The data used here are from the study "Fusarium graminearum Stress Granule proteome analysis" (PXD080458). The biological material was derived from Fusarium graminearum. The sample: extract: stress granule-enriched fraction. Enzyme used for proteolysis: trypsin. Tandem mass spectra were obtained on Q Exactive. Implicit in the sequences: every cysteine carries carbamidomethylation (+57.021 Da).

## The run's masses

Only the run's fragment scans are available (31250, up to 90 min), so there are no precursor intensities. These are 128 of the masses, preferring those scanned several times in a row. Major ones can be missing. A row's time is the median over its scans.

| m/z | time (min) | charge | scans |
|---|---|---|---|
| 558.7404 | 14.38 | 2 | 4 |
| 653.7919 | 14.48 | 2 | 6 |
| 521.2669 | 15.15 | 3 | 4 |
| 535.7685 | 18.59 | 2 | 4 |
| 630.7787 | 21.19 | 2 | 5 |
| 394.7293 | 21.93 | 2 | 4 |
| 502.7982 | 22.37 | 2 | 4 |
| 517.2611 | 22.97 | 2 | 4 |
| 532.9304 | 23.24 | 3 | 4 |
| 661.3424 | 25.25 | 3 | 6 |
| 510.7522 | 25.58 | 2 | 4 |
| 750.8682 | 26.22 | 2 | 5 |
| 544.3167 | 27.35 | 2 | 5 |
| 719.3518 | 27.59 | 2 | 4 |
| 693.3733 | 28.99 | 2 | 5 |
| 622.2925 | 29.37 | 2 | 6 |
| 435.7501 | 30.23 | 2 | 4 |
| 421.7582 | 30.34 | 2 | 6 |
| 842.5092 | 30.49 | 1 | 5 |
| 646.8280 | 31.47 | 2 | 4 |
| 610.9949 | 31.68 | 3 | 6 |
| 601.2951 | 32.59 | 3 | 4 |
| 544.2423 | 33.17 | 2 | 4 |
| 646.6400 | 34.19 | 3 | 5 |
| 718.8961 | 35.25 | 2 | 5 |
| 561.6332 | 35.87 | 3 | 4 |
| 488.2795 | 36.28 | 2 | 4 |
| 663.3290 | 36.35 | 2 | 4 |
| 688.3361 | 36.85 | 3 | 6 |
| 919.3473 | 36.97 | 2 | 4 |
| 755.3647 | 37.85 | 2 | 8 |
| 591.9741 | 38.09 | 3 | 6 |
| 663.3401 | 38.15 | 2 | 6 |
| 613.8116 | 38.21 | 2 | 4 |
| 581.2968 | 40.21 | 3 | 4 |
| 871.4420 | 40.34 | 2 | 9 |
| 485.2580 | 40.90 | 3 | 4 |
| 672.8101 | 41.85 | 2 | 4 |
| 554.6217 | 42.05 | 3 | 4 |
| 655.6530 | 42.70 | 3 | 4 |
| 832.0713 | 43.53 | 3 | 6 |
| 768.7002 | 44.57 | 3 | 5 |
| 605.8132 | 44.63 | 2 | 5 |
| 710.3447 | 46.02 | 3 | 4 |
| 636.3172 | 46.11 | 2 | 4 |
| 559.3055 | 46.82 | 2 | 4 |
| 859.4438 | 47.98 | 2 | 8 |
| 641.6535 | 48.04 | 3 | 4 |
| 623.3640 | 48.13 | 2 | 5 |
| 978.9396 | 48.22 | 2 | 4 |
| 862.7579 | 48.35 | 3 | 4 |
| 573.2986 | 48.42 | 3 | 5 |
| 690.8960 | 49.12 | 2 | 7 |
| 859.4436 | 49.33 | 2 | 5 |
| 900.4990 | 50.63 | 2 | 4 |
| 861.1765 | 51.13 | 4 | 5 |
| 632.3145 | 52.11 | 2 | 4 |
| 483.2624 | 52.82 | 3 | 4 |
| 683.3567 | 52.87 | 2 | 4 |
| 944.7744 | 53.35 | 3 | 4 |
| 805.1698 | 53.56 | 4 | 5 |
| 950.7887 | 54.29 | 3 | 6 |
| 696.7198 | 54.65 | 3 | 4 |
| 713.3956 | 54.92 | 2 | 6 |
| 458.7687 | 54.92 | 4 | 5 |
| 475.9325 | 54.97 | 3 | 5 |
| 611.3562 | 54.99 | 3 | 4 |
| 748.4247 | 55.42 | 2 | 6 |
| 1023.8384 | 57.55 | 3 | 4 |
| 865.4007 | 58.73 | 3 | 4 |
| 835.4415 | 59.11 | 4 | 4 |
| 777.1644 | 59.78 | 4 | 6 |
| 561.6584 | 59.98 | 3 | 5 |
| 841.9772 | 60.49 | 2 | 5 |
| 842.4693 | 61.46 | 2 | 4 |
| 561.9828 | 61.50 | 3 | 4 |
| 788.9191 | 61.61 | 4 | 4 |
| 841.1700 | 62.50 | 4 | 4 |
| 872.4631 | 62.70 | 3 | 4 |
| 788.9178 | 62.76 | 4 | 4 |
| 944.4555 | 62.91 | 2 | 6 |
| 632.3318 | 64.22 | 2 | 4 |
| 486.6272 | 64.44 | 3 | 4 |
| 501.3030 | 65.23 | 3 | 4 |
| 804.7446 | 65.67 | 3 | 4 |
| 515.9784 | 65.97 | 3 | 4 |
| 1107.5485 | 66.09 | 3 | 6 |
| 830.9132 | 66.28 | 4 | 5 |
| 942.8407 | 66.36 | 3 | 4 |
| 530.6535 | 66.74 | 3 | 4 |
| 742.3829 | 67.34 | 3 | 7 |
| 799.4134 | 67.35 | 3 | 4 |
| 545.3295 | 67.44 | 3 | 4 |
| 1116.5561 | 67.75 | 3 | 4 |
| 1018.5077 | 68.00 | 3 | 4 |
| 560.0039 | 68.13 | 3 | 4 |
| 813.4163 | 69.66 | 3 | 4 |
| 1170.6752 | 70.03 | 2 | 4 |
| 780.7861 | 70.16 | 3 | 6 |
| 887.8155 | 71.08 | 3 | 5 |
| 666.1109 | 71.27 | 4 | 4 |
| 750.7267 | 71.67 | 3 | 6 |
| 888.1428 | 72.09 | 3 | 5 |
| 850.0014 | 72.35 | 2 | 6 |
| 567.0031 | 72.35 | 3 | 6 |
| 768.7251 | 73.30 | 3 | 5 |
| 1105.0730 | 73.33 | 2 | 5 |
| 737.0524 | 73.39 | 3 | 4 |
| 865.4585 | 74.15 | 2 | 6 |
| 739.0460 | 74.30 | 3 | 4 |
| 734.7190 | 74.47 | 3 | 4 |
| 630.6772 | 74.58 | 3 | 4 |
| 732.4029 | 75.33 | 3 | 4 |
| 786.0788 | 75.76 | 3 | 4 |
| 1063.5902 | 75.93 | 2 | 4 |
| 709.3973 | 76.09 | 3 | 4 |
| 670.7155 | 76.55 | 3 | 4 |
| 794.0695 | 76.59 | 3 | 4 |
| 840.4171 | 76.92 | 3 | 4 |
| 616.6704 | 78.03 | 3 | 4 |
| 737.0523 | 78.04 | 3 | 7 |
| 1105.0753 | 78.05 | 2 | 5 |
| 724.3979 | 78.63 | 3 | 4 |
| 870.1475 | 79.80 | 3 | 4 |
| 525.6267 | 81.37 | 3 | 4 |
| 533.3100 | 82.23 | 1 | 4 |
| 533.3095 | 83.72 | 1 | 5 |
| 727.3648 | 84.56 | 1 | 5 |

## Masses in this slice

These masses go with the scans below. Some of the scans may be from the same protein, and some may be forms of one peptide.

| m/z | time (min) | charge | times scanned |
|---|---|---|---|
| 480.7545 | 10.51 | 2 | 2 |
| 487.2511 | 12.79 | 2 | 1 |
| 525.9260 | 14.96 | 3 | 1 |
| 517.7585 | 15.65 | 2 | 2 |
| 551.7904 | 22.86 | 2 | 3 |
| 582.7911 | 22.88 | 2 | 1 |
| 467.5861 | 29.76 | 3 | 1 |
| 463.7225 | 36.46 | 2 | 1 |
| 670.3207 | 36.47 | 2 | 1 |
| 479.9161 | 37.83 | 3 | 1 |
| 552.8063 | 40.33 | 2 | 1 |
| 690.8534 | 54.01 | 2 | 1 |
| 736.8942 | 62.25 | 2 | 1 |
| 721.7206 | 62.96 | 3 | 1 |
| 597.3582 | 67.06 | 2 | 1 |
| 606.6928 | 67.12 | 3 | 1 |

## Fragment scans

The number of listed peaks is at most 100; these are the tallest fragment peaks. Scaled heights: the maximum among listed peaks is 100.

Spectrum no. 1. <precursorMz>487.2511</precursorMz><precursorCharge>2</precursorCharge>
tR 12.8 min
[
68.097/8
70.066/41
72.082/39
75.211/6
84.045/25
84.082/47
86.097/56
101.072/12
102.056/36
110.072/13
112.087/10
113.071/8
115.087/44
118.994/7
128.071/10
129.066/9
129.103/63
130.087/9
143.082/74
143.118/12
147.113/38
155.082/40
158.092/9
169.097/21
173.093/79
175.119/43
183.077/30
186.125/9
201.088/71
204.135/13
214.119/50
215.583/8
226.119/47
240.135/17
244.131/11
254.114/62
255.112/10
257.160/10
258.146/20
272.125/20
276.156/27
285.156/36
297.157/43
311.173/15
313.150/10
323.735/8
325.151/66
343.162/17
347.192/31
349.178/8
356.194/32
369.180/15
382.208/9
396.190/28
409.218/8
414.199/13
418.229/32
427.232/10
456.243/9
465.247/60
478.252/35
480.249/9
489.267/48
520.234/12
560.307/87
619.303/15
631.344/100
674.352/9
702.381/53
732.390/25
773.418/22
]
Top hit: EAAAAAAAAEK
Confidence: 99%
Competing matches: none in contention
Explained peaks:
* 84.045 = imm. E-H2O
* 84.082 = imm. K-NH3
* 102.056 = a1+
* 115.087 = int. AA-CO
* 129.103 = y1-H2O+
* 130.087 = y1-NH3+
* 143.082 = int. AA
* 147.113 = y1+
* 173.093 = a2+
* 183.077 = b2-H2O+
* 201.088 = b2+
* 214.119 = int. AAA
* 244.131 = a3+
* 254.114 = b3-H2O+
* 258.146 = y2-H2O+
* 272.125 = b3+
* 276.156 = y2+
* 285.156 = int. AAAA
* 325.151 = b4-H2O+
* 343.162 = b4+
* 347.192 = y3+
* 396.190 = b5-H2O+
* 414.199 = b5+
* 418.229 = y4+
* 478.252 = precursor-H2O++
* 489.267 = y5+
* 560.307 = y6+
* 631.344 = y7+
* 702.381 = y8+
* 773.418 = y9+

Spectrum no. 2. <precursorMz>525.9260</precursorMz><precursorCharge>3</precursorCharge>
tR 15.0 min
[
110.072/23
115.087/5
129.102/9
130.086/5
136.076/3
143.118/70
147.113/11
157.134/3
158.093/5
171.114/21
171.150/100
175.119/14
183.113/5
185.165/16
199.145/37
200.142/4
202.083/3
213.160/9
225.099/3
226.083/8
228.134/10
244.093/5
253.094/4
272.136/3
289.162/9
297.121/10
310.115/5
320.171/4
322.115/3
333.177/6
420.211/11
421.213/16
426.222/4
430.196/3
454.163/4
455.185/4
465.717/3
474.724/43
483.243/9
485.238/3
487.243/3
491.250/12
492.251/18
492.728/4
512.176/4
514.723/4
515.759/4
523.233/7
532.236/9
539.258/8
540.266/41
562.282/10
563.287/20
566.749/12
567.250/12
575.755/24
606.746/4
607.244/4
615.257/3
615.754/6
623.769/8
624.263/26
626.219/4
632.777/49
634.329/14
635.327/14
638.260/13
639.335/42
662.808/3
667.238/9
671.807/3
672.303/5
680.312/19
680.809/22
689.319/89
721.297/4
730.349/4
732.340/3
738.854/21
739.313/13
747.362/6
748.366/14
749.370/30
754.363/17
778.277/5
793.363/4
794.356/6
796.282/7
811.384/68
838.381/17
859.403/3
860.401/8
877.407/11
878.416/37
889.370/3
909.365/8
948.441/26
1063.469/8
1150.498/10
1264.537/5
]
Top hit: VVLNSDHGDVGGHNR
Confidence: 99%
Competing matches: none in contention
Explained peaks:
* 110.072 = imm. H
* 158.093 = y1-NH3+
* 171.150 = a2+
* 175.119 = y1+
* 185.165 = int. VL-CO
* 199.145 = b2+
* 200.142 = int. LN-CO
* 202.083 = int. NS
* 213.160 = int. VL
* 225.099 = int. DH-CO
* 228.134 = int. LN
* 253.094 = int. DH
* 272.136 = y2-NH3+
* 289.162 = y2+
* 310.115 = int. DHG
* 320.171 = y6++
* 426.222 = y3+
* 430.196 = int. LNSD
* 465.717 = y9-H2O++
* 474.724 = y9++
* 483.243 = y4+
* 523.233 = y5-NH3+
* 532.236 = y10++
* 540.266 = y5+
* 566.749 = y11-H2O++
* 567.250 = y11-H2O++ iso1
* 575.755 = y11++
* 623.769 = y12-H2O++
* 624.263 = y12-NH3++
* 632.777 = y12++
* 639.335 = y6+
* 680.312 = y13-H2O++
* 680.809 = y13-NH3++
* 689.319 = y13++
* 738.854 = y14++
* 748.366 = b7-NH3+
* 754.363 = y7+
* 794.356 = y8-NH3+
* 811.384 = y8+
* 948.441 = y9+
* 1063.469 = y10+
* 1150.498 = y11+
* 1264.537 = y12+

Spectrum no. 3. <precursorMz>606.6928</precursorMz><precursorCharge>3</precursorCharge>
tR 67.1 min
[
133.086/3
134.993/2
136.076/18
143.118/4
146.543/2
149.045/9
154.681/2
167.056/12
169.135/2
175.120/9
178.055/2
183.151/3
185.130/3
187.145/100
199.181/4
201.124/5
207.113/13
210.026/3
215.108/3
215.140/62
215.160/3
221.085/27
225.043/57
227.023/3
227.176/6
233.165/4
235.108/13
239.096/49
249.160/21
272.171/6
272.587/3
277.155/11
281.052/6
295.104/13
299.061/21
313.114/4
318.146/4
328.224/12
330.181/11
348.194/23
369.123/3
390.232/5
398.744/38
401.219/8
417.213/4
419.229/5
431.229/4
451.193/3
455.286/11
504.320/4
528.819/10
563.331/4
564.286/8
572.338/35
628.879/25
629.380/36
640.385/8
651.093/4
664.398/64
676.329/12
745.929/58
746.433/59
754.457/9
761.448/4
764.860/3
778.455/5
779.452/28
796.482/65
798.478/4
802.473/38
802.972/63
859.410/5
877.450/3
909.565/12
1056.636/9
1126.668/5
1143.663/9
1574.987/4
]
Top hit: TLLYALSFLPASIRPR
Confidence: 99%
Competing matches: none in contention
Explained peaks:
* 136.076 = imm. Y
* 175.120 = y1+
* 185.130 = int. AL
* 187.145 = a2+
* 199.181 = int. LL-CO
* 201.124 = int. LS
* 207.113 = int. YA-CO
* 215.140 = b2+
* 227.176 = int. LL
* 235.108 = int. YA
* 249.160 = int. LY-CO
* 272.171 = y2+
* 277.155 = int. LY
* 328.224 = b3+
* 348.194 = int. LYA
* 390.232 = y7-NH3++
* 398.744 = y7++
* 419.229 = int. ALSF
* 455.286 = y8++
* 528.819 = y9++
* 563.331 = y10-H2O++
* 572.338 = y10++
* 628.879 = y11++
* 629.380 = y11++ iso1
* 664.398 = y12++
* 745.929 = y13++
* 746.433 = y13++ iso1
* 779.452 = y7-NH3+
* 796.482 = y7+
* 802.473 = y14++
* 802.972 = y14++ iso1
* 909.565 = y8+
* 1056.636 = y9+
* 1143.663 = y10+

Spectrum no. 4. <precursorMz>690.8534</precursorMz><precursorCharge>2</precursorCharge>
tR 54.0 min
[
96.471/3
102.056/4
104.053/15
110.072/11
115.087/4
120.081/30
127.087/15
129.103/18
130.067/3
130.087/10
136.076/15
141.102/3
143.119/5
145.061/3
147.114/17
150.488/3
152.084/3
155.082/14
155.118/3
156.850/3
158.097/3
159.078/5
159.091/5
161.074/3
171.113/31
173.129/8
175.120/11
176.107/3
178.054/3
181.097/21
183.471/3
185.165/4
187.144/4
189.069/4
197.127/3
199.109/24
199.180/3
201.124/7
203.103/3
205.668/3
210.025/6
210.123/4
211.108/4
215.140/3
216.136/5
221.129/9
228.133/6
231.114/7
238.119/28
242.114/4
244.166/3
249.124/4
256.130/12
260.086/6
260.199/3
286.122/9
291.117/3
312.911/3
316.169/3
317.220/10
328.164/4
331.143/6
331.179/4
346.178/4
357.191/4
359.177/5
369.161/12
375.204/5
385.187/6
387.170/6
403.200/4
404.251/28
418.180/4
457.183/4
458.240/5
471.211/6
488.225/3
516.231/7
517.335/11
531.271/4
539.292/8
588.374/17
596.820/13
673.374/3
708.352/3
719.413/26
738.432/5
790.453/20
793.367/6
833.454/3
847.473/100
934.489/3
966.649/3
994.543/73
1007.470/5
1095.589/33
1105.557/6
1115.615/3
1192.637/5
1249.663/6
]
Top hit: MGPTFGAMALSGLK
Confidence: 99%
Competing matches: none in contention
Explained peaks:
* 104.053 = imm. M
* 120.081 = imm. F
* 127.087 = int. GP-CO
* 129.103 = y1-H2O+
* 130.087 = y1-NH3+
* 143.119 = int. GL-CO
* 145.061 = int. SG
* 147.114 = y1+
* 155.082 = int. GP
* 161.074 = a2+
* 171.113 = int. GL
* 173.129 = int. LS-CO
* 181.097 = int. PT-H2O
* 189.069 = b2+
* 199.109 = int. PT
* 201.124 = int. LS
* 221.129 = int. TF-CO
* 231.114 = int. TF-H2O
* 238.119 = int. GPT-H2O
* 249.124 = int. TF
* 256.130 = int. GPT
* 260.199 = y2+
* 286.122 = b3+
* 316.169 = int. MAL
* 317.220 = y3+
* 328.164 = int. PTF-H2O
* 331.143 = int. GAMA
* 346.178 = int. PTF
* 359.177 = a4+
* 369.161 = b4-H2O+
* 387.170 = b4+
* 403.200 = int. GPTF
* 404.251 = y4+
* 516.231 = b5-H2O+
* 517.335 = y5+
* 539.292 = y11-H2O++
* 588.374 = y6+
* 596.820 = y12++
* 719.413 = y7+
* 790.453 = y8+
* 847.473 = y9+
* 994.543 = y10+
* 1095.589 = y11+
* 1192.637 = y12+
* 1249.663 = y13+

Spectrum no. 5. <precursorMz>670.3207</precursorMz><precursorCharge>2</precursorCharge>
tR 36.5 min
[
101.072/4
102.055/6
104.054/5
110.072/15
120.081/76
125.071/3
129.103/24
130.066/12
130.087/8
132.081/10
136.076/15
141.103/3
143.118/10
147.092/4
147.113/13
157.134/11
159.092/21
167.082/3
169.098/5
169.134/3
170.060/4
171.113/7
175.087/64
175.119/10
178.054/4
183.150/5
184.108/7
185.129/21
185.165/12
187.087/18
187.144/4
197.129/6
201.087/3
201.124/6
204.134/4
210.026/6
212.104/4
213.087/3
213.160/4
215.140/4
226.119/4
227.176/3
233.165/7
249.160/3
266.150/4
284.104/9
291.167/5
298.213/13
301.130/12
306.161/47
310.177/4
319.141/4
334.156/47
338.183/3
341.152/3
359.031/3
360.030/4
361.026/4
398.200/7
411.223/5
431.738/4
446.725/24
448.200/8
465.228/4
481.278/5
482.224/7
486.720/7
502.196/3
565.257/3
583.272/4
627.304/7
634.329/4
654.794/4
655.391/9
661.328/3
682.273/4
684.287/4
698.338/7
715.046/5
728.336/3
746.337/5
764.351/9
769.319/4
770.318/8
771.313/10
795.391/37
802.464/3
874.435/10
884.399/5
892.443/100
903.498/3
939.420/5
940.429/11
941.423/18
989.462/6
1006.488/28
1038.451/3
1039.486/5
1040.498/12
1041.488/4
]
Top hit: FWNPPASETYK
Confidence: 99%
Competing matches: none in contention
Explained peaks:
* 102.055 = imm. E
* 120.081 = imm. F
* 129.103 = y1-H2O+
* 130.087 = y1-NH3+
* 136.076 = imm. Y
* 141.103 = int. PA-CO
* 147.113 = y1+
* 159.092 = imm. W
* 169.098 = int. PA
* 184.108 = int. NP-CO
* 212.104 = int. NP
* 266.150 = int. PPA
* 301.130 = int. WN
* 306.161 = a2+
* 310.177 = y2+
* 334.156 = b2+
* 398.200 = y7++
* 411.223 = y3+
* 446.725 = y8++
* 448.200 = b3+
* 482.224 = int. PPASE
* 583.272 = int. PPASET
* 627.304 = y5+
* 698.338 = y6+
* 795.391 = y7+
* 874.435 = y8-H2O+
* 892.443 = y8+
* 989.462 = y9-NH3+
* 1006.488 = y9+

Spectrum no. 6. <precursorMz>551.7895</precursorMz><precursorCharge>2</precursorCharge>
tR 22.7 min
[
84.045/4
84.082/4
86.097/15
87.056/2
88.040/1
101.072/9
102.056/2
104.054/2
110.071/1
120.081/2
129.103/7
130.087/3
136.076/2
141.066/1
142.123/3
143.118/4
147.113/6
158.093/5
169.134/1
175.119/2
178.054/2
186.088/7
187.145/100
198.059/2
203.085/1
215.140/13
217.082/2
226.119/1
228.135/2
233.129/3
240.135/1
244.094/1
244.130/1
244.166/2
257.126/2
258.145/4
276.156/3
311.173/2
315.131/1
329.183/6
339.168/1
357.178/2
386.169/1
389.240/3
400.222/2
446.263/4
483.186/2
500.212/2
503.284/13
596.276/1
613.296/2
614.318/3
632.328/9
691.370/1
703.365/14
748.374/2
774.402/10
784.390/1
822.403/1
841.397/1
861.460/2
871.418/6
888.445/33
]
Top hit: TINAAEGGLEK
Confidence: 99%
Competing matches: none in contention
Explained peaks:
* 84.045 = imm. E-H2O
* 84.082 = imm. K-NH3
* 86.097 = imm. L/I
* 87.056 = imm. N
* 102.056 = imm. E
* 129.103 = y1-H2O+
* 130.087 = y1-NH3+
* 147.113 = y1+
* 158.093 = int. NA-CO
* 186.088 = int. NA
* 187.145 = a2+
* 215.140 = b2+
* 228.135 = int. IN
* 244.094 = int. EGG
* 257.126 = int. NAA
* 258.145 = y2-H2O+
* 276.156 = y2+
* 311.173 = b3-H2O+
* 315.131 = int. AEGG
* 329.183 = b3+
* 357.178 = int. EGGL
* 386.169 = int. NAAE
* 389.240 = y3+
* 400.222 = b4+
* 446.263 = y4+
* 503.284 = y5+
* 614.318 = y6-H2O+
* 632.328 = y6+
* 703.365 = y7+
* 774.402 = y8+
* 871.418 = y9-NH3+
* 888.445 = y9+

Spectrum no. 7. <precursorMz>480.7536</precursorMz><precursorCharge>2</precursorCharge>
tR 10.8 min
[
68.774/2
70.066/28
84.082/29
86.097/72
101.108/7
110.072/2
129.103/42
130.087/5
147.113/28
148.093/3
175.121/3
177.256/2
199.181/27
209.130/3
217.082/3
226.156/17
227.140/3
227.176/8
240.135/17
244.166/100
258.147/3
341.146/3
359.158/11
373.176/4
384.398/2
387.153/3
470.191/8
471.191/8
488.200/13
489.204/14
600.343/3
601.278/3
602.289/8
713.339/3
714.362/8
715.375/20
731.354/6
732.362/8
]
Top hit: no peptide assigned

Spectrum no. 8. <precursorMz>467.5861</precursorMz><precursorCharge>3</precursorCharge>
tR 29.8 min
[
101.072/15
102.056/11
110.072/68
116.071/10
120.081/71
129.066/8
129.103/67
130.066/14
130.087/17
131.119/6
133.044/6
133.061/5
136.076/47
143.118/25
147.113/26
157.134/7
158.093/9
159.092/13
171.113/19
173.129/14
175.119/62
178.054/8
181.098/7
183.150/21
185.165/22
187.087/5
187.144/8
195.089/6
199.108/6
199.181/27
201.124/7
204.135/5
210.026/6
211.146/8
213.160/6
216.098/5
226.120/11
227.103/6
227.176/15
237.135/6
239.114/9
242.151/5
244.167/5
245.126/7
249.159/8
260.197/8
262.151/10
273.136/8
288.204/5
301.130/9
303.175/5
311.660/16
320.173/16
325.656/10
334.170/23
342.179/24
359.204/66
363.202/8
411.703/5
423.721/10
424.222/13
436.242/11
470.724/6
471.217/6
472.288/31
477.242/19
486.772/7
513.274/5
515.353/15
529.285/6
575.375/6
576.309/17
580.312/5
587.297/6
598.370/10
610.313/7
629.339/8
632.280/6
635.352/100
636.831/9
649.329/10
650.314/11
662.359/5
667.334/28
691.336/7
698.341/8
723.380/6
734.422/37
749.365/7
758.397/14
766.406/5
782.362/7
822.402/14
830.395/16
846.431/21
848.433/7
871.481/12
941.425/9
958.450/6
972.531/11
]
Top hit: KNWTHVYIPSR
Confidence: 99%
Competing matches: none in contention
Explained peaks:
* 110.072 = imm. H
* 136.076 = imm. Y
* 158.093 = y1-NH3+
* 159.092 = imm. W
* 175.119 = y1+
* 183.150 = int. IP-CO
* 211.146 = int. IP
* 226.120 = b2-NH3+
* 237.135 = int. HV
* 239.114 = int. TH
* 245.126 = y2-NH3+
* 262.151 = y2+
* 273.136 = int. NW-CO
* 301.130 = int. NW
* 325.656 = b5-NH3++
* 334.170 = b5++
* 342.179 = y3-NH3+
* 359.204 = y3+
* 436.242 = y7++
* 472.288 = y4+
* 486.772 = y8++
* 635.352 = y5+
* 636.831 = y10++
* 649.329 = b5-H2O+
* 667.334 = b5+
* 734.422 = y6+
* 766.406 = b6+
* 871.481 = y7+
* 972.531 = y8+

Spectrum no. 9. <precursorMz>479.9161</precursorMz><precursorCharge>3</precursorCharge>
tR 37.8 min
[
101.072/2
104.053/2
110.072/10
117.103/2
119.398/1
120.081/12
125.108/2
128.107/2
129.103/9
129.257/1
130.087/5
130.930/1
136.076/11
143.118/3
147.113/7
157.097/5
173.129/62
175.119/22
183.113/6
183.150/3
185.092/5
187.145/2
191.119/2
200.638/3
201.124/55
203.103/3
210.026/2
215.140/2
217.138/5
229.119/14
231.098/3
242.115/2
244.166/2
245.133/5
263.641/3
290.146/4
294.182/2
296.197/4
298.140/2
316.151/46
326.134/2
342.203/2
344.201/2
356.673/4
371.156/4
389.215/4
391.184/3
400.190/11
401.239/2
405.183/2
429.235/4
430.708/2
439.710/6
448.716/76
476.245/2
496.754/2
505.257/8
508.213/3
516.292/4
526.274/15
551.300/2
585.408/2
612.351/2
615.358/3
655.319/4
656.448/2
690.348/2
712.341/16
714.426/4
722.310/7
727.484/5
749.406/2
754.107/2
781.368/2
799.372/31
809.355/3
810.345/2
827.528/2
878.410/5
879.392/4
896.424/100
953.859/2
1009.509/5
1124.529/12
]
Top hit: ISLDLPSGEHVDR
Confidence: 99%
Competing matches: none in contention
Explained peaks:
* 110.072 = imm. H
* 157.097 = int. PS-CO
* 173.129 = a2+
* 175.119 = y1+
* 183.113 = b2-H2O+
* 185.092 = int. PS
* 201.124 = b2+
* 229.119 = int. LD
* 242.115 = int. PSG
* 263.641 = y4++
* 290.146 = y2+
* 296.197 = b3-H2O+
* 298.140 = int. SLD-H2O
* 316.151 = int. SLD
* 342.203 = int. LDL
* 356.673 = y6++
* 371.156 = int. PSGE
* 389.215 = y3+
* 391.184 = y7-H2O++
* 400.190 = y7++
* 401.239 = a4+
* 429.235 = b4+
* 439.710 = y8-H2O++
* 448.716 = y8++
* 505.257 = y9++
* 508.213 = int. PSGEH
* 526.274 = y4+
* 655.319 = y5+
* 712.341 = y6+
* 781.368 = y7-H2O+
* 799.372 = y7+
* 878.410 = y8-H2O+
* 879.392 = y8-NH3+
* 896.424 = y8+
* 1009.509 = y9+
* 1124.529 = y10+

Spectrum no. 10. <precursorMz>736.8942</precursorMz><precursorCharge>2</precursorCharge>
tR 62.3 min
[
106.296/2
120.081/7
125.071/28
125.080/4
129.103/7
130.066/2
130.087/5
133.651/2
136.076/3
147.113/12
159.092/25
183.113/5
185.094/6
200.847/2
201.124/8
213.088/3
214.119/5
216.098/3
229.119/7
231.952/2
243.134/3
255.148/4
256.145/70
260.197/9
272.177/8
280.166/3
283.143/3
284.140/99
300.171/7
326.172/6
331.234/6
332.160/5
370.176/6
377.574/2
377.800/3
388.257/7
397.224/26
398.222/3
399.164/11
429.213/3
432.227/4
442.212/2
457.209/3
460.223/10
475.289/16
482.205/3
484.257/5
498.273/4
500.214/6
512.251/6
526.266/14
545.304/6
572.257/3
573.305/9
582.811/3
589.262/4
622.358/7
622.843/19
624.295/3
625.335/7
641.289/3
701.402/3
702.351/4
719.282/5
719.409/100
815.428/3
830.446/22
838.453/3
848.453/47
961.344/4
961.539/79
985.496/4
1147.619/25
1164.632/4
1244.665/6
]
Top hit: LDPWLEPFSGALK
Confidence: 99%
Competing matches: none in contention
Explained peaks:
* 120.081 = imm. F
* 129.103 = y1-H2O+
* 130.087 = y1-NH3+
* 147.113 = y1+
* 159.092 = imm. W
* 185.094 = int. DP-CO
* 201.124 = a2+
* 213.088 = int. DP
* 216.098 = int. SGA
* 229.119 = b2+
* 243.134 = int. LE
* 256.145 = int. PW-CO
* 260.197 = y2+
* 272.177 = int. WL-CO
* 284.140 = int. PW
* 300.171 = int. WL
* 326.172 = b3+
* 331.234 = y3+
* 332.160 = int. PFS
* 388.257 = y4+
* 397.224 = int. PWL
* 399.164 = int. DPW
* 429.213 = int. WLE
* 460.223 = int. PFSGA
* 475.289 = y5+
* 484.257 = a4+
* 512.251 = b4+
* 526.266 = int. PWLE
* 573.305 = int. PFSGAL
* 622.358 = y6+
* 622.843 = y11++
* 625.335 = b5+
* 701.402 = y7-H2O+
* 719.409 = y7+
* 830.446 = y8-H2O+
* 848.453 = y8+
* 961.539 = y9+
* 1147.619 = y10+
* 1244.665 = y11+

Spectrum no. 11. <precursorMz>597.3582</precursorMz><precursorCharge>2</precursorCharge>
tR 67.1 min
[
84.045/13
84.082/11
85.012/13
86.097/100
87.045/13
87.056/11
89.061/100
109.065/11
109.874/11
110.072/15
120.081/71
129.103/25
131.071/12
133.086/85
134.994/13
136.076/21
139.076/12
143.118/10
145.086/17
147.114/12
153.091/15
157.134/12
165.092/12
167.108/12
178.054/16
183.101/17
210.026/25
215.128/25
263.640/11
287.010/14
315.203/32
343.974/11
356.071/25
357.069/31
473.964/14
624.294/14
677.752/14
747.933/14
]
Top hit: none found

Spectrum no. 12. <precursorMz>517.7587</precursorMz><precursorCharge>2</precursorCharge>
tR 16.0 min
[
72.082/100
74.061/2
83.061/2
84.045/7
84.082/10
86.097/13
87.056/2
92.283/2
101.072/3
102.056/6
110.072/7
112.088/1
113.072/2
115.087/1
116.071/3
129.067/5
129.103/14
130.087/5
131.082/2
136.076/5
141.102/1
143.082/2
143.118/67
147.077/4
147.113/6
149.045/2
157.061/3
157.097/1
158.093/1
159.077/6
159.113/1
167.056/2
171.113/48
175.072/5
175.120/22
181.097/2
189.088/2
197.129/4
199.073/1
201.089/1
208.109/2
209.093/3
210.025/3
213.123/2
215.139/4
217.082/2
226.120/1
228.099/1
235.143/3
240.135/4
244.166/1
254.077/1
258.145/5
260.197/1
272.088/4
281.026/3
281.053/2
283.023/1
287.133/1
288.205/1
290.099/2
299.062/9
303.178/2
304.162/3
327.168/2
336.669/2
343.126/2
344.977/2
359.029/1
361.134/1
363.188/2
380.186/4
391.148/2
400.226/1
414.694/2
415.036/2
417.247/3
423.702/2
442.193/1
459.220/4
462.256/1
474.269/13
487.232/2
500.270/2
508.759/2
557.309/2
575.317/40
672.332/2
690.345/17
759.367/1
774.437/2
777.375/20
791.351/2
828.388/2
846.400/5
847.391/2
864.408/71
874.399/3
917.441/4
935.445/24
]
Top hit: no reliable match

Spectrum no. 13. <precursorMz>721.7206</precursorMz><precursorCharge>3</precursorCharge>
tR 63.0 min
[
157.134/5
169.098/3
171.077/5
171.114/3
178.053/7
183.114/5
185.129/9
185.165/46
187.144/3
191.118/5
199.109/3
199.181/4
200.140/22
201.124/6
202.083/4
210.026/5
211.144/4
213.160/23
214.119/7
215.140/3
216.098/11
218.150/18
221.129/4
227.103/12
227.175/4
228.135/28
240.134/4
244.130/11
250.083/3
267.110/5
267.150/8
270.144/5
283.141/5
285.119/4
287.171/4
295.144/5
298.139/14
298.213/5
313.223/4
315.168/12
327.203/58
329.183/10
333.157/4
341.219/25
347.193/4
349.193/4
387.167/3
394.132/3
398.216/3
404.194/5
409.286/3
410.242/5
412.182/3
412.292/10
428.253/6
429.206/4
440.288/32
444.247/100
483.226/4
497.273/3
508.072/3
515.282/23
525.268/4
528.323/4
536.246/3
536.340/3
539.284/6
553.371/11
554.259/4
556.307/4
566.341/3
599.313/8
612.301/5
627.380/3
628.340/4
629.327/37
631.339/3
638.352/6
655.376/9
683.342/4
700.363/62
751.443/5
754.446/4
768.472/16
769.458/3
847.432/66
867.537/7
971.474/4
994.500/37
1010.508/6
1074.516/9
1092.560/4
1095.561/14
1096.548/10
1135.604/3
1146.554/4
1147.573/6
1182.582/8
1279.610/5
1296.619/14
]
Top hit: VINLLSGAVNSTFFANAPEAK
Confidence: 99%
Competing matches: none in contention
Explained peaks:
* 169.098 = int. AP
* 171.114 = int. AV
* 185.165 = a2+
* 199.109 = int. PE-CO
* 199.181 = int. LL-CO
* 200.140 = y2-H2O+
* 201.124 = y2-NH3+
* 202.083 = int. NS
* 213.160 = b2+
* 214.119 = int. VN
* 216.098 = int. SGA
* 218.150 = y2+
* 227.103 = int. PE
* 227.175 = int. LL
* 228.135 = int. IN
* 267.150 = int. FF-CO
* 283.141 = int. NAP
* 295.144 = int. FF
* 298.139 = int. APE
* 315.168 = y6++
* 327.203 = b3+
* 329.183 = y3-H2O+
* 333.157 = int. FAN
* 341.219 = int. INL
* 347.193 = y3+
* 404.194 = int. FANA
* 412.182 = int. NAPE
* 412.292 = a4+
* 428.253 = int. NLLS
* 440.288 = b4+
* 444.247 = y4+
* 483.226 = int. STFF
* 497.273 = y5-H2O+
* 515.282 = y5+
* 536.340 = b5-NH3+
* 553.371 = b5+
* 612.301 = y6-NH3+
* 629.327 = y6+
* 683.342 = y7-NH3+
* 700.363 = y7+
* 751.443 = b8-NH3+
* 847.432 = y8+
* 867.537 = b9+
* 994.500 = y9+
* 1182.582 = y11+
* 1296.619 = y12+

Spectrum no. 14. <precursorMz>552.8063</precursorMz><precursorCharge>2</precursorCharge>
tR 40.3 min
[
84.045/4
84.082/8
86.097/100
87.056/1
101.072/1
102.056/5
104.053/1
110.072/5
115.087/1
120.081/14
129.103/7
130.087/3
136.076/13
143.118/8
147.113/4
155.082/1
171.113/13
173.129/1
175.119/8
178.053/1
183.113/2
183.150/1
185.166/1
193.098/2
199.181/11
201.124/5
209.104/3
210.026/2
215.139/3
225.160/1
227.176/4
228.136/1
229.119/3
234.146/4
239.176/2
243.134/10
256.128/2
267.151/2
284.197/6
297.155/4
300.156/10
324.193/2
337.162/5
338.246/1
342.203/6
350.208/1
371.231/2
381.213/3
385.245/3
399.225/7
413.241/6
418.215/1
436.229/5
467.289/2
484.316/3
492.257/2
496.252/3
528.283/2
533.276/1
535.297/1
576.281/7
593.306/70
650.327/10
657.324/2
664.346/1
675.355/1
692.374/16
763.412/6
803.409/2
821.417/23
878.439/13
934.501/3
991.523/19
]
Top hit: IGIEVPGTYR
Confidence: 99%
Competing matches: none in contention
Explained peaks:
* 84.045 = imm. E-H2O
* 86.097 = imm. L/I
* 102.056 = imm. E
* 136.076 = imm. Y
* 143.118 = a2+
* 155.082 = int. PG
* 171.113 = b2+
* 175.119 = y1+
* 201.124 = int. EV-CO
* 215.139 = int. IE-CO
* 229.119 = int. EV
* 243.134 = int. IE
* 256.128 = int. PGT
* 284.197 = b3+
* 297.155 = y5++
* 300.156 = int. GIE
* 324.193 = int. IEV-H2O
* 342.203 = int. IEV
* 385.245 = a4+
* 399.225 = int. GIEV
* 413.241 = b4+
* 496.252 = y4+
* 576.281 = y5-NH3+
* 593.306 = y5+
* 692.374 = y6+
* 803.409 = y7-H2O+
* 821.417 = y7+
* 934.501 = y8+
* 991.523 = y9+
Probably co-isolated: AHQVVEDGYEFFSK, 3+, precursor 552.59. Ions: y1+ 147.113, b2+ 209.104, y2+ 234.146, b3+ 337.162, y3+ 381.213, b4+ 436.229, y4+ 528.283, b5+ 535.297, y5+ 657.324, b6+ 664.346

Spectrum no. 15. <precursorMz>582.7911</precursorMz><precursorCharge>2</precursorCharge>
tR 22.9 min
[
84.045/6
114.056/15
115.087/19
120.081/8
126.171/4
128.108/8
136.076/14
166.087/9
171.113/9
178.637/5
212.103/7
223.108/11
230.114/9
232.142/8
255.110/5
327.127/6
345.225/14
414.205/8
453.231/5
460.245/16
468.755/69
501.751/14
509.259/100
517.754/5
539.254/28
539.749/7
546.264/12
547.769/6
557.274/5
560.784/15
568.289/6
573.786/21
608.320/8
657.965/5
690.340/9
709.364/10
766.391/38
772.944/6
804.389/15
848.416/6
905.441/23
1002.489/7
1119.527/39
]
Top hit: unidentified

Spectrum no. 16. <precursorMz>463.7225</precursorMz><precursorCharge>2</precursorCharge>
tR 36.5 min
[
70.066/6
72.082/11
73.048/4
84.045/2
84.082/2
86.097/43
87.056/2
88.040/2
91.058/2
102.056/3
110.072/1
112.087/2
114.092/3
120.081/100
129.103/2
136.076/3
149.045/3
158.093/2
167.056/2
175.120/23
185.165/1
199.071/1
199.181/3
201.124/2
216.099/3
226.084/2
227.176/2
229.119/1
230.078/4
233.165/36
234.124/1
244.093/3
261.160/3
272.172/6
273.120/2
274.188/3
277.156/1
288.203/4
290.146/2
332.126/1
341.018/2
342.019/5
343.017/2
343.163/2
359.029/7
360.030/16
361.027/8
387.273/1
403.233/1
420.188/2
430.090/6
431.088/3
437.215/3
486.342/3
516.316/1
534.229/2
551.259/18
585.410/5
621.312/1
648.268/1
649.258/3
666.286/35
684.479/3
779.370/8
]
Top hit: FLDNFDR
Confidence: 99%
Competing matches: none in contention
Explained peaks:
* 86.097 = imm. L/I
* 87.056 = imm. N
* 88.040 = imm. D
* 112.087 = imm. R-NH3
* 120.081 = imm. F
* 158.093 = y1-NH3+
* 175.120 = y1+
* 201.124 = int. LD-CO
* 229.119 = int. LD
* 230.078 = int. DN
* 233.165 = a2+
* 261.160 = b2+
* 273.120 = y2-NH3+
* 290.146 = y2+
* 420.188 = y3-NH3+
* 437.215 = y3+
* 534.229 = y4-NH3+
* 551.259 = y4+
* 649.258 = y5-NH3+
* 666.286 = y5+
* 779.370 = y6+
Probably co-isolated: NEVVVVLR, 2+, precursor 464.28. Ions: b2+ 244.093, y2+ 288.203, b3+ 343.163, y3+ 387.273, y4+ 486.342, y5+ 585.410, y6+ 684.479

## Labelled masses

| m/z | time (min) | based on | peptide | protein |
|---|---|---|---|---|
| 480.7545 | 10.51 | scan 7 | unknown | - |
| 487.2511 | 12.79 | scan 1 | EAAAAAAAAEK | Uncharacterized protein (A0A8H3K017) |
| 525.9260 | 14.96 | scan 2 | VVLNSDHGDVGGHNR | 1,4-alpha-glucan-branching enzyme (A0A2H3GDS6) |
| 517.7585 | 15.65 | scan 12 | unknown | - |
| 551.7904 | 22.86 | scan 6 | TINAAEGGLEK | 1,4-alpha-glucan-branching enzyme (A0A2H3GDS6) |
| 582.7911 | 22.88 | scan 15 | unknown | - |
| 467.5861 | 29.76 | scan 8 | KNWTHVYIPSR | 1,4-alpha-glucan-branching enzyme (A0A2H3GDS6) |
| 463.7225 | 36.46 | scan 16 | FLDNFDR | 1,4-alpha-glucan-branching enzyme (A0A2H3GDS6) |
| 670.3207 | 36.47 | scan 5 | FWNPPASETYK | 1,4-alpha-glucan-branching enzyme (A0A2H3GDS6) |
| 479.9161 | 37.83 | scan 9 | ISLDLPSGEHVDR | 1,4-alpha-glucan-branching enzyme (A0A2H3GDS6) |
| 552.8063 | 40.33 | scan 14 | IGIEVPGTYR | 1,4-alpha-glucan-branching enzyme (A0A2H3GDS6) |
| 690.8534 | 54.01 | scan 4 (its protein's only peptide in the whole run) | MGPTFGAMALSGLK | Thiamine thiazole synthase (A0A2H3H9F4) (rests on one peptide) |
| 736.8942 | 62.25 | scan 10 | LDPWLEPFSGALK | 1,4-alpha-glucan-branching enzyme (A0A2H3GDS6) |
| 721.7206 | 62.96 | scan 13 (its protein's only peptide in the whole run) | VINLLSGAVNSTFFANAPEAK | Uncharacterized protein (A0A2H3G9V8) (rests on one peptide) |
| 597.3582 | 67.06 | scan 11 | unknown | - |
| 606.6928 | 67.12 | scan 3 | TLLYALSFLPASIRPR | Uncharacterized protein (A0A8H3K017) |

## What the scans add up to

- Scans 1 and 3: 2 peptides of Uncharacterized protein (MDCFG202_LOCUS464494, A0A8H3K017, Gibberella zeae). These scans cover residues 137-152 and 361-371 of its 525 residues.
- Scans 2, 5, 6, 8, 9, 10, 14 and 16: 8 peptides of 1,4-alpha-glucan-branching enzyme (FUG_LOCUS72796, A0A2H3GDS6, Gibberella zeae). These scans cover residues 34-46, 58-68, 143-155, 177-187, 581-587, 640-664 and 682-692 of its 707 residues.